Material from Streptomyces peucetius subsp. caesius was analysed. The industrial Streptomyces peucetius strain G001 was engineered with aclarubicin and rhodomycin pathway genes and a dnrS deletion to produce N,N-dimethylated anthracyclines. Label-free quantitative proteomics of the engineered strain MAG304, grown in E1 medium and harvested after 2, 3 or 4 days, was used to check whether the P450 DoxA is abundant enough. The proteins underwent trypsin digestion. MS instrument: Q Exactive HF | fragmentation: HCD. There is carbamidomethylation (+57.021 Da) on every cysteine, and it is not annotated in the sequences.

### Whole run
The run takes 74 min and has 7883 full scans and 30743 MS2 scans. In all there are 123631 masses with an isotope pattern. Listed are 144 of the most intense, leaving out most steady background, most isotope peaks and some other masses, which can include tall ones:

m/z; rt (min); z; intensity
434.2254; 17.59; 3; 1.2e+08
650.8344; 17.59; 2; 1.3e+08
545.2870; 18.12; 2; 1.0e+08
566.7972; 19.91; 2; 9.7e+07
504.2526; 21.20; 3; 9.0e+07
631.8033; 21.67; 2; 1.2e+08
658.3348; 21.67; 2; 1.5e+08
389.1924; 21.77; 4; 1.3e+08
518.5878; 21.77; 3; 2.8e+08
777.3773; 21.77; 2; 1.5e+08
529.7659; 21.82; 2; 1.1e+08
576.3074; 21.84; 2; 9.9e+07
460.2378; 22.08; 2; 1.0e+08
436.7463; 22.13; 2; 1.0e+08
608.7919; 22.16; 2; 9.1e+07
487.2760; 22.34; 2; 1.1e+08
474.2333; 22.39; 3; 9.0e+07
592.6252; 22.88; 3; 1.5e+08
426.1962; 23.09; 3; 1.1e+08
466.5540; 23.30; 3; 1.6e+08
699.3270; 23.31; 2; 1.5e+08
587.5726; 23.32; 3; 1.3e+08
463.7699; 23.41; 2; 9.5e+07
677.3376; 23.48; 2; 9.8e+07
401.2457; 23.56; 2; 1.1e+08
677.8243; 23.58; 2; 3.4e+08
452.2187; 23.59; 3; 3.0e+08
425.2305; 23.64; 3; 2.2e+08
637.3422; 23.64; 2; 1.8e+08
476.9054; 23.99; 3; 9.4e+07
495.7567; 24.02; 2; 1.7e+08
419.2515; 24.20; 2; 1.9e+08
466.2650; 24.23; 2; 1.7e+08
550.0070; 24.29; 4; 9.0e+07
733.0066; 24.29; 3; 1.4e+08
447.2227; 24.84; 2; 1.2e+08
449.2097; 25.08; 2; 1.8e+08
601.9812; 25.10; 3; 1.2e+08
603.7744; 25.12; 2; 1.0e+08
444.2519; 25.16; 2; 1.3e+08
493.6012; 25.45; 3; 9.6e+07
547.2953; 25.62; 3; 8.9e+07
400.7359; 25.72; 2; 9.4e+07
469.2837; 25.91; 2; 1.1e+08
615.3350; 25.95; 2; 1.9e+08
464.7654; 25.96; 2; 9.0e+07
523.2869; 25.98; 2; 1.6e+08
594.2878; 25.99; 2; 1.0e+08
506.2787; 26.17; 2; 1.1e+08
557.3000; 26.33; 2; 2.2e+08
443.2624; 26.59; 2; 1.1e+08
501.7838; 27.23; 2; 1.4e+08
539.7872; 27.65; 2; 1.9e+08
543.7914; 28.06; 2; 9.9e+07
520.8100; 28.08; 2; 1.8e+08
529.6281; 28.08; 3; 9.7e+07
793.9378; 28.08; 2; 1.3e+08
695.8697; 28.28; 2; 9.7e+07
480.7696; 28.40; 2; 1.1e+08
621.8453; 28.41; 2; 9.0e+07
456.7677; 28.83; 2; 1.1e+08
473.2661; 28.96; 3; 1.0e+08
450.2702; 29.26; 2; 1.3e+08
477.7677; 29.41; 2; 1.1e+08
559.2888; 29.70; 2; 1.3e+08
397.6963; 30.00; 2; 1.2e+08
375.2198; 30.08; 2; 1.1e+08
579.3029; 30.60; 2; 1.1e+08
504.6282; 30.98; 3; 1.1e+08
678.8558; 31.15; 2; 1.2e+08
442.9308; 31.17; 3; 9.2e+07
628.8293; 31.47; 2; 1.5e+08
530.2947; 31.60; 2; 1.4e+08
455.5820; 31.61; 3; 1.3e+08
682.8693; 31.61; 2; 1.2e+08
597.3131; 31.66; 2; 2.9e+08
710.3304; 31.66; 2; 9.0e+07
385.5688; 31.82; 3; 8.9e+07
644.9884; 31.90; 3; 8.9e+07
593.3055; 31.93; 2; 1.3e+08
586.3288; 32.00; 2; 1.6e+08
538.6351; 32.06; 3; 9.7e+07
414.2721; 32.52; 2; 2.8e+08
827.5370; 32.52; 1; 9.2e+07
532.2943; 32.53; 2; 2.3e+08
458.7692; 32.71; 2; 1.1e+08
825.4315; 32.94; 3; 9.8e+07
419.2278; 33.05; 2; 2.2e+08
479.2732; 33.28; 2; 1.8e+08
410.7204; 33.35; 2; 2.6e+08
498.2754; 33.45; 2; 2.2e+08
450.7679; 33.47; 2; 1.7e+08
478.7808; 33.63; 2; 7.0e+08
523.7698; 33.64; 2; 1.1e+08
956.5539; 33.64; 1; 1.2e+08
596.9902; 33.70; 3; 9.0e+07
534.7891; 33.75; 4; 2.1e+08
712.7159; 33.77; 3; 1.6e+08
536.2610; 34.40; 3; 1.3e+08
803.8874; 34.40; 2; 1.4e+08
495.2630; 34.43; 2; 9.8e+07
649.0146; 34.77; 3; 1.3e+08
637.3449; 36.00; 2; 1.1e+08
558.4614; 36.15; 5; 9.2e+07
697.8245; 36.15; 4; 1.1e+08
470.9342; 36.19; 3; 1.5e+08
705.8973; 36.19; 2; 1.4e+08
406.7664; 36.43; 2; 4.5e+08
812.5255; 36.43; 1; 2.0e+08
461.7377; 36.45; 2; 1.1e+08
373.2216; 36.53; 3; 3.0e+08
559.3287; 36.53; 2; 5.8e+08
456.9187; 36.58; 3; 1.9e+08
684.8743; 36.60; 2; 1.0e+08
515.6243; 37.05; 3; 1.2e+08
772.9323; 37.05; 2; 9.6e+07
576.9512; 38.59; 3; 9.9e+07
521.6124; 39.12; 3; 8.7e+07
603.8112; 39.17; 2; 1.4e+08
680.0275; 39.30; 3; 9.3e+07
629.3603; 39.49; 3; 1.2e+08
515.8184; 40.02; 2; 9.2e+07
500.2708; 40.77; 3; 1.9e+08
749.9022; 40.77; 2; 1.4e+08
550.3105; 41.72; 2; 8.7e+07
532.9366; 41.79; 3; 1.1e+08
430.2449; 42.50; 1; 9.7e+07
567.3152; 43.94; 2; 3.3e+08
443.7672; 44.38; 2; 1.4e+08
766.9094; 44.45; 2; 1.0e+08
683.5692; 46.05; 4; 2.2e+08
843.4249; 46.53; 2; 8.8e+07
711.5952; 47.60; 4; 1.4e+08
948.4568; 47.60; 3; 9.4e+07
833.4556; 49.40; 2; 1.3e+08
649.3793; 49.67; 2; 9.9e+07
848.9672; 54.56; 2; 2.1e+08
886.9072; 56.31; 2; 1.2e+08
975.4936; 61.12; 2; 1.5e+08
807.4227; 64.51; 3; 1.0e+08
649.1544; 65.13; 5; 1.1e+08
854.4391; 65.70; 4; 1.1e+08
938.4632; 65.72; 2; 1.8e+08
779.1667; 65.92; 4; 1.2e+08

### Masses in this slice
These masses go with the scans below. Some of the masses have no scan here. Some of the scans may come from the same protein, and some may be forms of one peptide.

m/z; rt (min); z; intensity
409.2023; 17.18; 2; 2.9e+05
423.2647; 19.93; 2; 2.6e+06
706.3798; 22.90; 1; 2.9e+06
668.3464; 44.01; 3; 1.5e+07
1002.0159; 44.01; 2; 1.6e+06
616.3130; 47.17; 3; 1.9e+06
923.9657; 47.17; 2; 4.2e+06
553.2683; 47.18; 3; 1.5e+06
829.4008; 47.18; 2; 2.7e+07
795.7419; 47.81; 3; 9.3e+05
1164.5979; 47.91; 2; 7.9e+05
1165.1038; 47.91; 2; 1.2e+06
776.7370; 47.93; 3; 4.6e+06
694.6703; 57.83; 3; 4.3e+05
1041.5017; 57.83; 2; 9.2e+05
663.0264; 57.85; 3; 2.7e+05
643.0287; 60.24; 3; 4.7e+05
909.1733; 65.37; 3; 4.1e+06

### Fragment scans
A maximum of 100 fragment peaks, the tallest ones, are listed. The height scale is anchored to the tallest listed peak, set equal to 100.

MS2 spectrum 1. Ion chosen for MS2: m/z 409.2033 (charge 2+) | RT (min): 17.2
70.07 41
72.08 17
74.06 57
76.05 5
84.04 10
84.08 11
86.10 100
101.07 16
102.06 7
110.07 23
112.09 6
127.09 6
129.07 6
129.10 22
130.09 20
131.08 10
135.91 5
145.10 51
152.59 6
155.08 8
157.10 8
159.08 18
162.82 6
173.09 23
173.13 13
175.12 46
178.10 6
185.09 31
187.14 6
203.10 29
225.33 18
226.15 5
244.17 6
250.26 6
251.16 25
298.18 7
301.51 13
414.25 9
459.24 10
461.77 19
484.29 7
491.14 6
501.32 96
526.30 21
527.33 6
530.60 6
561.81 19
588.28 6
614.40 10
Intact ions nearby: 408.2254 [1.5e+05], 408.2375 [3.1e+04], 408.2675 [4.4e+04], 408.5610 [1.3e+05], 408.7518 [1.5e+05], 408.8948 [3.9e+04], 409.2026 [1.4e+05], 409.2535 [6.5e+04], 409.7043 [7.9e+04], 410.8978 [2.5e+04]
Ion assignments: 175.12 y_1 | 459.24 y_3 | 588.28 y_4 | 159.08 b_2 | 74.06 a_1 | 131.08 a_2 | 84.04 E-H2O immonium | 102.06 E immonium | 110.07 H immonium | 112.09 R-NH3 immonium
Candidates, best first:
1. TGAEFHR [probable]
From: Elongation factor G (fusA, A0ABY6IAE1)

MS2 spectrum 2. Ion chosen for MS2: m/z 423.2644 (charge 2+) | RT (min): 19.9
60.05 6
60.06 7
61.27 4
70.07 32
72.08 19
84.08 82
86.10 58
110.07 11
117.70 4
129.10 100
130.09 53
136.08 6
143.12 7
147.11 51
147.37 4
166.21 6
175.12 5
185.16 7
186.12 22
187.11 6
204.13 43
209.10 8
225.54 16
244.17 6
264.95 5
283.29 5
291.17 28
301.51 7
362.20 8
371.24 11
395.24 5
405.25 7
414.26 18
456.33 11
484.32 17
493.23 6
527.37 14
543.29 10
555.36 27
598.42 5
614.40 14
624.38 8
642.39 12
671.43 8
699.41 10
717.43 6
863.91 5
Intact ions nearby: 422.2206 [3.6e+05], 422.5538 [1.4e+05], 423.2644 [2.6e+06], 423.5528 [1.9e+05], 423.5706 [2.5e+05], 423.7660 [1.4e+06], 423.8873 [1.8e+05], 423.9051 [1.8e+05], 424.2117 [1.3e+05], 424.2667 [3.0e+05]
Ion assignments: 147.11 y_1 | 204.13 y_2 | 291.17 y_3 | 362.20 y_4 | 371.24 b_3 | 484.32 b_4 | 555.36 b_5 | 642.39 b_6 | 699.41 b_7 | 129.10 y_1-H2O | 130.09 y_1-NH3 | 186.12 y_2-H2O | 187.11 y_2-NH3 | 624.38 b_6-H2O | 456.33 a_4 | 527.37 a_5 | 614.40 a_6 | 414.26 p-H2O++ | 60.05 S immonium | 84.08 K-NH3 immonium | 86.10 L/I immonium
Candidates, best first:
1. RITIASGK [secure]
From: Elongation factor G (fusA, A0ABY6IAE1)

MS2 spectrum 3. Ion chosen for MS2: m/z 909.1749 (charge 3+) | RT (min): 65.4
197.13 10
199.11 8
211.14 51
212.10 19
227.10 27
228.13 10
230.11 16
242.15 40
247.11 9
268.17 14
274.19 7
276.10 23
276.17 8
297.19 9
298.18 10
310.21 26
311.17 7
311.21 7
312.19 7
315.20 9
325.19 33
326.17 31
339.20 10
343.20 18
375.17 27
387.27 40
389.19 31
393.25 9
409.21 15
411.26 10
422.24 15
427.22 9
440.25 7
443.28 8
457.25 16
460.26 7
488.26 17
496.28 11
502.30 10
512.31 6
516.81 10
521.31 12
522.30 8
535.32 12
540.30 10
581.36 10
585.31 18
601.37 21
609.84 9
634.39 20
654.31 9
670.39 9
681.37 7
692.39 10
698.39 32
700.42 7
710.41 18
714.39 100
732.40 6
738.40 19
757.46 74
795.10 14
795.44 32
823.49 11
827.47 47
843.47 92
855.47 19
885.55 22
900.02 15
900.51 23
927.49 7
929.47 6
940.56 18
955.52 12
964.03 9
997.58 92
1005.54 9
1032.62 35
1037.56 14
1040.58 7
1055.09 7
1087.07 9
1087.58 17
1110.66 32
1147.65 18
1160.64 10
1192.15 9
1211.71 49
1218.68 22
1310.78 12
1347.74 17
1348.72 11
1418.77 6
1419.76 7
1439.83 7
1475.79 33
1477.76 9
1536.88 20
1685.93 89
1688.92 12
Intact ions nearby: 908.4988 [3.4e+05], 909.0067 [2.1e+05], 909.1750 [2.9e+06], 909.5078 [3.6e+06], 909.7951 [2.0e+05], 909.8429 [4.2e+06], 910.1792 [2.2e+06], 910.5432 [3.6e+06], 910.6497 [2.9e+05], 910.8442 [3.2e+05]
Ion assignments: 274.19 y_2 | 387.27 y_3 | 502.30 y_4 | 601.37 y_5 | 757.46 y_7 | 885.55 y_8 | 443.28 y_8++ | 1032.62 y_9 | 516.81 y_9++ | 1147.65 y_10 | 1218.68 y_11 | 609.84 y_11++ | 1347.74 y_12 | 1418.77 y_13 | 1475.79 y_14 | 738.40 y_14++ | 1685.93 y_16 | 843.47 y_16++ | 900.02 y_17++ | 964.03 y_18++ | 1037.56 y_19++ | 1192.15 y_22++ | 242.15 b_3 | 343.20 b_4 | 440.25 b_5 | 927.49 b_9 | 1040.58 b_10 | 955.52 y_18-NH3++ | 325.19 b_4-H2O | 422.24 b_5-H2O | 535.32 b_6-H2O | 634.39 b_7-H2O | 315.20 a_4 | 212.10 int. GAT-H2O | 230.11 int. GAT | 268.17 int. PIG | 310.21 int. PIV | 312.19 int. TPI | 339.20 int. QLP | 375.17 int. VM(+15.99)Q | 389.19 int. M(+15.99)QL | 411.26 int. TPIV | 457.25 int. PIVM(+15.99) | 488.26 int. IVM(+15.99)Q | 585.31 int. PIVM(+15.99)Q | 698.39 int. PIVM(+15.99)QL
Candidates, best first:
1. LGATPIVM(+15.99)QLPIGAEADFKGVVDLVR [secure]
From: Elongation factor G (fusA, A0ABY6IAE1)

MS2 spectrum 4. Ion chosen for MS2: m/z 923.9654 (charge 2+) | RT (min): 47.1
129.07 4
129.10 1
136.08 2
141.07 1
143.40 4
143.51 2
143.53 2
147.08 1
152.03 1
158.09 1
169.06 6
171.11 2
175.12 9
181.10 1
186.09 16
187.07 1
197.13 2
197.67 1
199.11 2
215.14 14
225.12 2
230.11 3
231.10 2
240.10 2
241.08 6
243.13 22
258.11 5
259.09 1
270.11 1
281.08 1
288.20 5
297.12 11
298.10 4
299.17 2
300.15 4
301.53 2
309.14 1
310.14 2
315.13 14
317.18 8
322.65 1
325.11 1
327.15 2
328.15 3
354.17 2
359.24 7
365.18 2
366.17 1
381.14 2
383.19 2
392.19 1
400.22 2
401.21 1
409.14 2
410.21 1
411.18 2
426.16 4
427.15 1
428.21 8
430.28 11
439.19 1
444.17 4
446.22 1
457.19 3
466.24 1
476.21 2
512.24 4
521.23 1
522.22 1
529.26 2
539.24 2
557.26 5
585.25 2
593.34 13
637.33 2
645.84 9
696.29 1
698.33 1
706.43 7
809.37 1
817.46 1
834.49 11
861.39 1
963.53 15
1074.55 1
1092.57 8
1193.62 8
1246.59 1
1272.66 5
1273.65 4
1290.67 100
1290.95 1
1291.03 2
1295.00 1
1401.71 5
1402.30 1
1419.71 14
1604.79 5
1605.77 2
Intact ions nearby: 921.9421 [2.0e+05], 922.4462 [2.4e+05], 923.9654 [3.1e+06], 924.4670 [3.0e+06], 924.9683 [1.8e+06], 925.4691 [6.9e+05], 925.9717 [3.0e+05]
Ion assignments: 175.12 y_1 | 288.20 y_2 | 359.24 y_3 | 430.28 y_4 | 593.34 y_5 | 706.43 y_6 | 834.49 y_7 | 963.53 y_8 | 1092.57 y_9 | 1193.62 y_10 | 1290.67 y_11 | 645.84 y_11++ | 1419.71 y_12 | 1604.79 y_14 | 243.13 b_2 | 300.15 b_3 | 428.21 b_4 | 557.26 b_5 | 158.09 y_1-NH3 | 817.46 y_7-NH3 | 1272.66 y_11-H2O | 1273.65 y_11-NH3 | 637.33 y_11-NH3++ | 1401.71 y_12-H2O | 225.12 b_2-H2O | 410.21 b_4-H2O | 411.18 b_4-NH3 | 539.24 b_5-H2O | 215.14 a_2 | 400.22 a_4 | 529.26 a_5 | 169.06 int. EG-H2O | 171.11 int. PT-CO | 181.10 int. PT-H2O | 186.09 int. GQ | 187.07 int. EG | 199.11 int. PT | 230.11 int. QE-CO | 231.10 int. TE | 240.10 int. QE-H2O | 241.08 int. EE-H2O | 258.11 int. QE | 259.09 int. EE | 297.12 int. EGQ-H2O | 310.14 int. EPT-H2O | 315.13 int. EGQ | 328.15 int. EPT | 444.17 int. EGQE | 457.19 int. EPTE | 698.33 int. PTEEQL | 136.08 Y immonium
Candidates, best first:
1. LEGQEPTEEQLYAAIR [secure]
From: Elongation factor G (fusA, A0ABY6IAE1)

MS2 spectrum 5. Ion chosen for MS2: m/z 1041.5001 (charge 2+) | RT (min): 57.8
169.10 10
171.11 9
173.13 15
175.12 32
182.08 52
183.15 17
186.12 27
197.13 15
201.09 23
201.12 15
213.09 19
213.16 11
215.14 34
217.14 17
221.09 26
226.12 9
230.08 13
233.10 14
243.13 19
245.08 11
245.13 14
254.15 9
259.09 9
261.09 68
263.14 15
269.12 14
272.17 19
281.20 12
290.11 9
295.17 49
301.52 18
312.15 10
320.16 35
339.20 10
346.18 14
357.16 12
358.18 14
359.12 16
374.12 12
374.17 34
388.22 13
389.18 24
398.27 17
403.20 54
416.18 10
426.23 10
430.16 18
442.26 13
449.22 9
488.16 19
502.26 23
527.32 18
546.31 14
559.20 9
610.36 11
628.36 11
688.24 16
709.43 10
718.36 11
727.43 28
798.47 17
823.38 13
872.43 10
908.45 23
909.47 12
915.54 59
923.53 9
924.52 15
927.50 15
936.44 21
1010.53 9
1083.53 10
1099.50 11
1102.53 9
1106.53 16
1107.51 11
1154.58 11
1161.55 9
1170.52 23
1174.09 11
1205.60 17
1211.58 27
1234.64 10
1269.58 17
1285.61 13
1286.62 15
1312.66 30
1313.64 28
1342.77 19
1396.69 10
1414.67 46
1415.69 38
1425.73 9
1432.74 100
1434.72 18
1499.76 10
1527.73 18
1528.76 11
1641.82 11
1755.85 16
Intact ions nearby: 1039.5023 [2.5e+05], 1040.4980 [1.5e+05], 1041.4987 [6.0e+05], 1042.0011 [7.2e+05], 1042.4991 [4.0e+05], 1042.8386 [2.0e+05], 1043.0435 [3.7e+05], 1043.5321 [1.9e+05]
Ion assignments: 182.08 y_1 | 295.17 y_2 | 186.12 b_2 | 398.27 b_4 | 527.32 b_5 | 628.36 b_6 | 727.43 b_7 | 798.47 b_8 | 927.50 b_9 | 1285.61 b_12 | 1414.67 b_13 | 1527.73 b_14 | 169.10 b_2-NH3 | 281.20 b_3-H2O | 610.36 b_6-H2O | 709.43 b_7-H2O | 1499.76 a_14 | 1286.62 b_12 isotope
Candidates, best first:
1. GKLVETVAENDEEIMELY [secure]
From: Elongation factor G (fusA, A0ABY6IAE1)

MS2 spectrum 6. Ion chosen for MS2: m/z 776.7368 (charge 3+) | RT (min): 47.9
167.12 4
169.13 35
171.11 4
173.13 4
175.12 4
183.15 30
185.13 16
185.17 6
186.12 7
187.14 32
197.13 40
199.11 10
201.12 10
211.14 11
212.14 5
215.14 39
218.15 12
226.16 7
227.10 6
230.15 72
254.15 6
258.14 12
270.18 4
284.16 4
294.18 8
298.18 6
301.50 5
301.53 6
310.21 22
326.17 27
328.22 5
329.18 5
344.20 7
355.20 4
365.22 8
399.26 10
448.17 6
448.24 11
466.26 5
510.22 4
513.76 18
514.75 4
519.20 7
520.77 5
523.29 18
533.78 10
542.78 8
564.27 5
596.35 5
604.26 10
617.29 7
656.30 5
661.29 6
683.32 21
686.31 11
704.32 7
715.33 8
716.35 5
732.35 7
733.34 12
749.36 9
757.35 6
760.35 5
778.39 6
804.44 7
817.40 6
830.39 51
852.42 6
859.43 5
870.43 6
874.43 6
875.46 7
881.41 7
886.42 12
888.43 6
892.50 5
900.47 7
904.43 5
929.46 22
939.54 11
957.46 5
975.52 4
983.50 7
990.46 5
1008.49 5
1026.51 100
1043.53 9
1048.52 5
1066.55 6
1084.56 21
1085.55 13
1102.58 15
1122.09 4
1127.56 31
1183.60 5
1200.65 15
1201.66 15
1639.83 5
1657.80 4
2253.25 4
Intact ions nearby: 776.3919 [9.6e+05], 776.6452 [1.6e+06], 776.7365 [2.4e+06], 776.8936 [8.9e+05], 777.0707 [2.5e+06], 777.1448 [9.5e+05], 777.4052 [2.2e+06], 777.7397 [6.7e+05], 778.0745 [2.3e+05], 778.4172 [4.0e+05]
Ion assignments: 294.18 y_2 | 365.22 y_3 | 466.26 y_4 | 523.29 y_5 | 683.32 y_6 | 830.39 y_7 | 929.46 y_8 | 1026.51 y_9 | 513.76 y_9++ | 1127.56 y_10 | 564.27 y_10++ | 1657.80 y_16 | 215.14 b_2 | 328.22 b_3 | 399.26 b_4 | 900.47 b_10 | 1102.58 b_12 | 1201.66 b_13 | 1008.49 y_9-H2O | 1048.52 y_21-H2O++ | 197.13 b_2-H2O | 310.21 b_3-H2O | 983.50 b_11-H2O | 1084.56 b_12-H2O | 1085.55 b_12-NH3 | 542.78 b_12-H2O++ | 187.14 a_2 | 171.11 int. TP-CO | 173.13 int. TV-CO | 185.13 int. IA | 186.12 int. GK | 199.11 int. TP | 201.12 int. TV | 298.18 int. VTP | 329.18 int. IASG | 344.20 int. PVF
Candidates, best first:
1. ITIASGKGGDTTVTPVFCGTAFK [secure]
From: Elongation factor G (fusA, A0ABY6IAE1)

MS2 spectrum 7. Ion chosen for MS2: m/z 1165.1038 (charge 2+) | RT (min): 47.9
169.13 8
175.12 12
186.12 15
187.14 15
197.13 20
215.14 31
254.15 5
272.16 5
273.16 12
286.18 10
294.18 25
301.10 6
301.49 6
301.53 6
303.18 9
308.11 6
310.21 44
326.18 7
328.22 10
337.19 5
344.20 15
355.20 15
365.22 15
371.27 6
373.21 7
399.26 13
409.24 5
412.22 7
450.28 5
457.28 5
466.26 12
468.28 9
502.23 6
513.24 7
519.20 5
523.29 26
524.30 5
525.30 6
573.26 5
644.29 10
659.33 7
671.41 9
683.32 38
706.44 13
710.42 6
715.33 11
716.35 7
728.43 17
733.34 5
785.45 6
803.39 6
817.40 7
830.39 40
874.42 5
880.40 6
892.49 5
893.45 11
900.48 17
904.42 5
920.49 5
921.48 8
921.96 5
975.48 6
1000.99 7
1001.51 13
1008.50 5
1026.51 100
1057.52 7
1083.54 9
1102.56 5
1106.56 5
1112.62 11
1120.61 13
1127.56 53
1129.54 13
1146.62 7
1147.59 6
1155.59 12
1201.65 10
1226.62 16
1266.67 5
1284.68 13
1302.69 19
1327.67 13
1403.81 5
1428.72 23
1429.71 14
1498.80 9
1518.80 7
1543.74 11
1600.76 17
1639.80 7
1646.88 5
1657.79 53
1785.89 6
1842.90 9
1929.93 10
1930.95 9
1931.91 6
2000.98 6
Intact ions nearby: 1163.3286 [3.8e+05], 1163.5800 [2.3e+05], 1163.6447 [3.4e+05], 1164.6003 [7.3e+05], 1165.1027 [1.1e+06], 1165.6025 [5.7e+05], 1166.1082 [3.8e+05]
Ion assignments: 294.18 y_2 | 365.22 y_3 | 466.26 y_4 | 523.29 y_5 | 683.32 y_6 | 830.39 y_7 | 1026.51 y_9 | 1127.56 y_10 | 1226.62 y_11 | 1327.67 y_12 | 1428.72 y_13 | 1543.74 y_14 | 1600.76 y_15 | 1657.79 y_16 | 1785.89 y_17 | 893.45 y_17++ | 1842.90 y_18 | 921.96 y_18++ | 1929.93 y_19 | 2000.98 y_20 | 1000.99 y_20++ | 1057.52 y_21++ | 215.14 b_2 | 328.22 b_3 | 399.26 b_4 | 671.41 b_7 | 728.43 b_8 | 785.45 b_9 | 900.48 b_10 | 1102.56 b_12 | 1201.65 b_13 | 1302.69 b_14 | 1498.80 b_16 | 1008.50 y_9-H2O | 1639.80 y_16-H2O | 197.13 b_2-H2O | 310.21 b_3-H2O | 468.28 b_5-H2O | 525.30 b_6-H2O | 710.42 b_8-H2O | 1284.68 b_14-H2O | 187.14 a_2 | 371.27 a_4 | 1155.59 p-H2O++ | 186.12 int. GK | 254.15 int. IAS-H2O | 272.16 int. IAS | 273.16 int. SGK | 286.18 int. TIA | 308.11 int. FC | 344.20 int. PVF | 373.21 int. TIAS
Candidates, best first:
1. ITIASGKGGDTTVTPVFCGTAFK isolated at M+1 [secure]
From: Elongation factor G (fusA, A0ABY6IAE1)

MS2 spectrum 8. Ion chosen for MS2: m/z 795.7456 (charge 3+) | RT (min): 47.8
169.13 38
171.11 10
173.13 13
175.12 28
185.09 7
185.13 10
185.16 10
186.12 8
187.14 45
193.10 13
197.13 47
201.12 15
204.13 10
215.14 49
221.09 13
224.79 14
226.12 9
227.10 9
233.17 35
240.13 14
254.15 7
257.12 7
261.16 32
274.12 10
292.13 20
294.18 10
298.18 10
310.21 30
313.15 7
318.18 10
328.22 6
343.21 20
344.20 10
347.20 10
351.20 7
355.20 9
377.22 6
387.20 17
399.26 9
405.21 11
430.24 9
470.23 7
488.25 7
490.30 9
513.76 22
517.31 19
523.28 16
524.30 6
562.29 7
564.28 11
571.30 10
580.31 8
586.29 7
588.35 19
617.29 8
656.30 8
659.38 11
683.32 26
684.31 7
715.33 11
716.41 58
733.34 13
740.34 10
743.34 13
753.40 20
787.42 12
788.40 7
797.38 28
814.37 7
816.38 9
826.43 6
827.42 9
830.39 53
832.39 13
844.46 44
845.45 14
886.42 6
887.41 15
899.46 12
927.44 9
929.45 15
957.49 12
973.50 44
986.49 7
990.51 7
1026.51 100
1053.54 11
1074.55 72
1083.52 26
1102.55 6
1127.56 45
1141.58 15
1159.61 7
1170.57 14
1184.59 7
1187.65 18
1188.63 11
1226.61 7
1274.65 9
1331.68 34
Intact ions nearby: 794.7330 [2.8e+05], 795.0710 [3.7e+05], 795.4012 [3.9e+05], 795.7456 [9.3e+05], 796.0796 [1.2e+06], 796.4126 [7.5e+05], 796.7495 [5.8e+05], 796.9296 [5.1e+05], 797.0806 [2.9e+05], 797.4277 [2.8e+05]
Ion assignments: none
Candidates, best first: unassigned

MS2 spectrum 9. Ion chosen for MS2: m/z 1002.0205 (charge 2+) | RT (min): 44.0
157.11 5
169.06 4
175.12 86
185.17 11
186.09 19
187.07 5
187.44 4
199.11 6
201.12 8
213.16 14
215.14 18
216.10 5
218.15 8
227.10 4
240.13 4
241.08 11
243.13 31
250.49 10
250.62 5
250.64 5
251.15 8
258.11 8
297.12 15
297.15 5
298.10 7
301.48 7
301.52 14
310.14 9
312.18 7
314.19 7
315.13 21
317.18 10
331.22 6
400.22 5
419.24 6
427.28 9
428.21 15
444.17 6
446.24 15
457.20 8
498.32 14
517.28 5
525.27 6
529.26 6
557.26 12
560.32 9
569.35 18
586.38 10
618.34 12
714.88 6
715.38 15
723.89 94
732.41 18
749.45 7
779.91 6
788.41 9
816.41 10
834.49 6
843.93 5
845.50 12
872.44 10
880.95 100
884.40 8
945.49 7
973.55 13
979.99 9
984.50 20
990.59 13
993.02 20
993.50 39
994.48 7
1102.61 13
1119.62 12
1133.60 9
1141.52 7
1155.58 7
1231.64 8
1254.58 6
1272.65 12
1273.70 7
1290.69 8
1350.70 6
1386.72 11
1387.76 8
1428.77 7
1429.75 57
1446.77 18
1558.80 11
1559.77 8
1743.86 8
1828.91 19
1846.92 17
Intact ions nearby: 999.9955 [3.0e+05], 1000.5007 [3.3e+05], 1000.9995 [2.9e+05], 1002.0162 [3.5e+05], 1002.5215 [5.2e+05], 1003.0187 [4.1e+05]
Against scan 4, the neutral mass is about 156.11 Da heavier. Shared peaks include scan 4's b_2, b_4, b_5 and y_1. Moved by the same mass: that scan's y_4 to 586.38 (y_5 here), y_5 to 749.45 (y_6 here), y_7 to 990.59 (y_8 here), y_8 to 1119.62 (y_9 here), y_11 to 1446.77 (y_12 here).
Ion assignments: 175.12 y_1 | 331.22 y_2 | 586.38 y_5 | 749.45 y_6 | 990.59 y_8 | 1119.62 y_9 | 560.32 y_9++ | 1446.77 y_12 | 723.89 y_12++ | 788.41 y_13++ | 880.95 y_15++ | 945.49 y_16++ | 243.13 b_2 | 428.21 b_4 | 557.26 b_5 | 884.40 b_8 | 1141.52 b_10 | 1254.58 b_11 | 1828.91 b_16 | 157.11 y_1-H2O | 314.19 y_2-NH3 | 427.28 y_3-NH3 | 498.32 y_4-NH3 | 569.35 y_5-NH3 | 732.41 y_6-NH3 | 845.50 y_7-NH3 | 973.55 y_8-NH3 | 1102.61 y_9-NH3 | 1231.64 y_10-NH3 | 1428.77 y_12-H2O | 1429.75 y_12-NH3 | 714.88 y_12-H2O++ | 715.38 y_12-NH3++ | 1558.80 y_13-NH3 | 843.93 y_14-NH3++ | 1743.86 y_15-NH3 | 872.44 y_15-NH3++ | 215.14 a_2 | 400.22 a_4 | 529.26 a_5 | 993.02 p-H2O++ | 993.50 p-NH3++ | 169.06 int. EG-H2O | 186.09 int. GQ | 187.07 int. EG | 199.11 int. PT | 227.10 int. EP | 258.11 int. QE | 297.12 int. EGQ-H2O | 315.13 int. EGQ | 444.17 int. EGQE | 457.20 int. EPTE
Candidates, best first:
1. LEGQEPTEEQLYAAIRR [secure]
From: Elongation factor G (fusA, A0ABY6IAE1)

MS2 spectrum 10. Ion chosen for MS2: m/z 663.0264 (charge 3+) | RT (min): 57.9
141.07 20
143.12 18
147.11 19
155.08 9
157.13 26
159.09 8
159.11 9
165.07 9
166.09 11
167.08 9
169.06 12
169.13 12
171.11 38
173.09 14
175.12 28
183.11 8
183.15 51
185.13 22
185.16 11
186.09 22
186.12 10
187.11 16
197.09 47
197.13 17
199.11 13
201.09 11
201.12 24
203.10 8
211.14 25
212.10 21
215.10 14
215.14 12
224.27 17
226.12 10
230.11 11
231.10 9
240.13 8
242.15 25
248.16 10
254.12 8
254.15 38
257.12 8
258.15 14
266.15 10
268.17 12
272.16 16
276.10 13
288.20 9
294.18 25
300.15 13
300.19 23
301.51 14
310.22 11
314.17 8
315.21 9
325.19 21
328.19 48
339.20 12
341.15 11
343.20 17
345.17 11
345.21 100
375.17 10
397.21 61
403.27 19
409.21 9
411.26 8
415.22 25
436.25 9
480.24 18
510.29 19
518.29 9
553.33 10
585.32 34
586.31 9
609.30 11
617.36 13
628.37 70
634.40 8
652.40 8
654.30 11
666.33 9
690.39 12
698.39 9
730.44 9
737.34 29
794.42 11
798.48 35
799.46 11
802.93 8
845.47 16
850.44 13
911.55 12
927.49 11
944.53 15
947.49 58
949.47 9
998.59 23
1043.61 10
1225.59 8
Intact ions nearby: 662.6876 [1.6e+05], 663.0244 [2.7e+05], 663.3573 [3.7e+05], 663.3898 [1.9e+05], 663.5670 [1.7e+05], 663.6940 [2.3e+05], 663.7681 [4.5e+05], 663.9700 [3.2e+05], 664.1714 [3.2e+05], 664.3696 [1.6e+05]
Relative to scan 3, the neutral mass is about 738.45 Da lighter. Recurring here: that scan's b_3, b_4 and b_9. Shifted by that mass: that scan's y_9 to 294.18 (y_2 here), y_10 to 409.21 (y_3 here), y_11 to 480.24 (y_4 here), y_12 to 609.30 (y_5 here), y_14 to 737.34 (y_7 here).
Ion assignments: 147.11 y_1 | 294.18 y_2 | 409.21 y_3 | 480.24 y_4 | 609.30 y_5 | 737.34 y_7 | 850.44 y_8 | 947.49 y_9 | 171.11 b_2 | 242.15 b_3 | 343.20 b_4 | 553.33 b_6 | 652.40 b_7 | 927.49 b_9 | 586.31 y_11-NH3++ | 325.19 b_4-H2O | 634.40 b_7-H2O | 143.12 a_2
Candidates, best first:
1. LGATPIVM(+15.99)QLPIGAEADFK [secure]
From: Elongation factor G (fusA, A0ABY6IAE1)

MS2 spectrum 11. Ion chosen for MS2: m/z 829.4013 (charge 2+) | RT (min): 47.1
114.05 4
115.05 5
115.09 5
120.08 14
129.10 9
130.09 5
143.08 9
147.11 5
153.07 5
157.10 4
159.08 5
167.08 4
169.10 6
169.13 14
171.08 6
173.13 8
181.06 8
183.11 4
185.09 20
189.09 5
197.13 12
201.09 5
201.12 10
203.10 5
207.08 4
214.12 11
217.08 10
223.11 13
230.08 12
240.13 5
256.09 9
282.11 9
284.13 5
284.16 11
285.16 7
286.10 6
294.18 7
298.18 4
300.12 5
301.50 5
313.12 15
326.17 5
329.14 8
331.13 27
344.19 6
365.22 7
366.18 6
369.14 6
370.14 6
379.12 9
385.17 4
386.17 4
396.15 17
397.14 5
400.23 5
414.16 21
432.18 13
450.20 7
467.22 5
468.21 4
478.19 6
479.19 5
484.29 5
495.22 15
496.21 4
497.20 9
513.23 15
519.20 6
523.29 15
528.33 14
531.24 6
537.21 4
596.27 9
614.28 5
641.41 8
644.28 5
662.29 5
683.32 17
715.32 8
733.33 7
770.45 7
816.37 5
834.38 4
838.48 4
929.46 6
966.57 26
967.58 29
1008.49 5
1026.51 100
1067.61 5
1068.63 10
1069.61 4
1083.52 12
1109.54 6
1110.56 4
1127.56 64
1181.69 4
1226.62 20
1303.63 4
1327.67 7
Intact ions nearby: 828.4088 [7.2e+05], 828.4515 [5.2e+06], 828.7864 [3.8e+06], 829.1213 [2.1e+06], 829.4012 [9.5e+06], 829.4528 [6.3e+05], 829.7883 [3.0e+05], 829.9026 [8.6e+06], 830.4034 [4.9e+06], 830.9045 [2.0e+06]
Against scan 6, this peptide measures about 670.40 Da lighter. The peaks in common include that scan's y_2, y_3, y_5, y_6, y_8, y_9 and y_10. Shifted by that mass: that scan's b_10 to 230.08 (b_3 here), b_12 to 432.18 (b_5 here).
Ion assignments: 147.11 y_1 | 294.18 y_2 | 365.22 y_3 | 523.29 y_5 | 683.32 y_6 | 929.46 y_8 | 1026.51 y_9 | 1127.56 y_10 | 1226.62 y_11 | 1327.67 y_12 | 115.05 b_2 | 230.08 b_3 | 331.13 b_4 | 432.18 b_5 | 531.24 b_6 | 129.10 y_1-H2O | 130.09 y_1-NH3 | 1008.49 y_9-H2O | 313.12 b_4-H2O | 414.16 b_5-H2O | 513.23 b_6-H2O | 614.28 b_7-H2O | 159.08 int. GT | 169.13 int. PV-CO | 173.13 int. TV-CO | 183.11 int. TV-H2O | 185.09 int. TT-H2O | 189.09 int. DT-CO | 197.13 int. PV | 201.12 int. TV | 203.10 int. TT | 217.08 int. DT | 298.18 int. VTP | 344.19 int. PVF | 120.08 F immonium
Candidates, best first:
1. GGDTTVTPVFCGTAFK [secure]
From: Elongation factor G (fusA, A0ABY6IAE1)

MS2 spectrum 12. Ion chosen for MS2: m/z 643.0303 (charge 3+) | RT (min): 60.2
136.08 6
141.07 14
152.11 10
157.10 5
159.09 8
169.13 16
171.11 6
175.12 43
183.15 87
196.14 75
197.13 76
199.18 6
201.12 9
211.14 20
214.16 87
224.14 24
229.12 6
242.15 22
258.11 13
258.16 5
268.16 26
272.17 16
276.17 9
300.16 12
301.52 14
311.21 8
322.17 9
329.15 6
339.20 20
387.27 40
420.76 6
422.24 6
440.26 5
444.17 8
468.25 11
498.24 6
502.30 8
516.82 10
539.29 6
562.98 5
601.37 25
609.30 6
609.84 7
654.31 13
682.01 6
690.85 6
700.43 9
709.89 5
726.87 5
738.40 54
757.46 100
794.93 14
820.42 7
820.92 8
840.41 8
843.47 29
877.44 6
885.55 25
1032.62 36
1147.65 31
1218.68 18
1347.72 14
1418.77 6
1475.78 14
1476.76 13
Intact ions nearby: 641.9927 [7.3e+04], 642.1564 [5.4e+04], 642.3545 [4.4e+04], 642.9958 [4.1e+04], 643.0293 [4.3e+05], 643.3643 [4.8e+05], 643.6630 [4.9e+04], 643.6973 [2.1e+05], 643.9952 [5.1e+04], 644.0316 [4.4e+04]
Against scan 3, the neutral mass is about 798.43 Da lighter. Shared peaks include scan 3's y_10, y_11, y_11++, y_12, y_13, y_14, y_14++ and y_16++. Moved by the same mass: scan 3's b_10 to 242.15 (b_2 here).
Ion assignments: 175.12 y_1 | 387.27 y_3 | 502.30 y_4 | 601.37 y_5 | 700.43 y_6 | 757.46 y_7 | 885.55 y_8 | 1032.62 y_9 | 516.82 y_9++ | 1147.65 y_10 | 1218.68 y_11 | 609.84 y_11++ | 1347.72 y_12 | 1418.77 y_13 | 709.89 y_13++ | 1475.78 y_14 | 738.40 y_14++ | 794.93 y_15++ | 843.47 y_16++ | 242.15 b_2 | 339.20 b_3 | 224.14 b_2-H2O | 322.17 b_3-NH3 | 877.44 b_9-H2O | 214.16 a_2 | 311.21 a_3 | 157.10 int. GV | 171.11 int. IG | 183.15 int. LP-CO | 201.12 int. DL-CO | 211.14 int. LP | 229.12 int. DL | 258.11 int. GAE | 268.16 int. PIG | 276.17 int. FK | 468.25 int. PIGAE | 539.29 int. PIGAEA
Candidates, best first:
1. QLPIGAEADFKGVVDLVR [secure]
From: Elongation factor G (fusA, A0ABY6IAE1)

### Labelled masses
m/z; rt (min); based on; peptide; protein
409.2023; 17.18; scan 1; TGAEFHR; fusA
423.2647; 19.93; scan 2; RITIASGK; fusA
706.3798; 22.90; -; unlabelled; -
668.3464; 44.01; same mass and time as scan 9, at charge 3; LEGQEPTEEQLYAAIRR; fusA
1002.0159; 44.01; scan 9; LEGQEPTEEQLYAAIRR; fusA
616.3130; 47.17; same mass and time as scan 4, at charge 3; LEGQEPTEEQLYAAIR; fusA
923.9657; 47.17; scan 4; LEGQEPTEEQLYAAIR; fusA
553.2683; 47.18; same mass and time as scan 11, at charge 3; GGDTTVTPVFCGTAFK; fusA
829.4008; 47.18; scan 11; GGDTTVTPVFCGTAFK; fusA
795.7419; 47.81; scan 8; unlabelled; -
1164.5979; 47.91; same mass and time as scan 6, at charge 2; ITIASGKGGDTTVTPVFCGTAFK; fusA
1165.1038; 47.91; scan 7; ITIASGKGGDTTVTPVFCGTAFK isolated at M+1; fusA
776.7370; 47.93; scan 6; ITIASGKGGDTTVTPVFCGTAFK; fusA
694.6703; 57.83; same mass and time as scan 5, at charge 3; GKLVETVAENDEEIMELY; fusA
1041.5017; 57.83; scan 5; GKLVETVAENDEEIMELY; fusA
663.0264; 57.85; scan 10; LGATPIVM(+15.99)QLPIGAEADFK; fusA
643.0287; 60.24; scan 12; QLPIGAEADFKGVVDLVR; fusA
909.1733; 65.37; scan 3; LGATPIVM(+15.99)QLPIGAEADFKGVVDLVR; fusA

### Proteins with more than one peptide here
- Scans 1, 2, 3, 4, 5, 6, 7, 9, 10, 11 and 12: 10 peptides of Elongation factor G (fusA, A0ABY6IAE1). These scans cover residues 145-151, 160-185 and 219-276 of its 708 residues.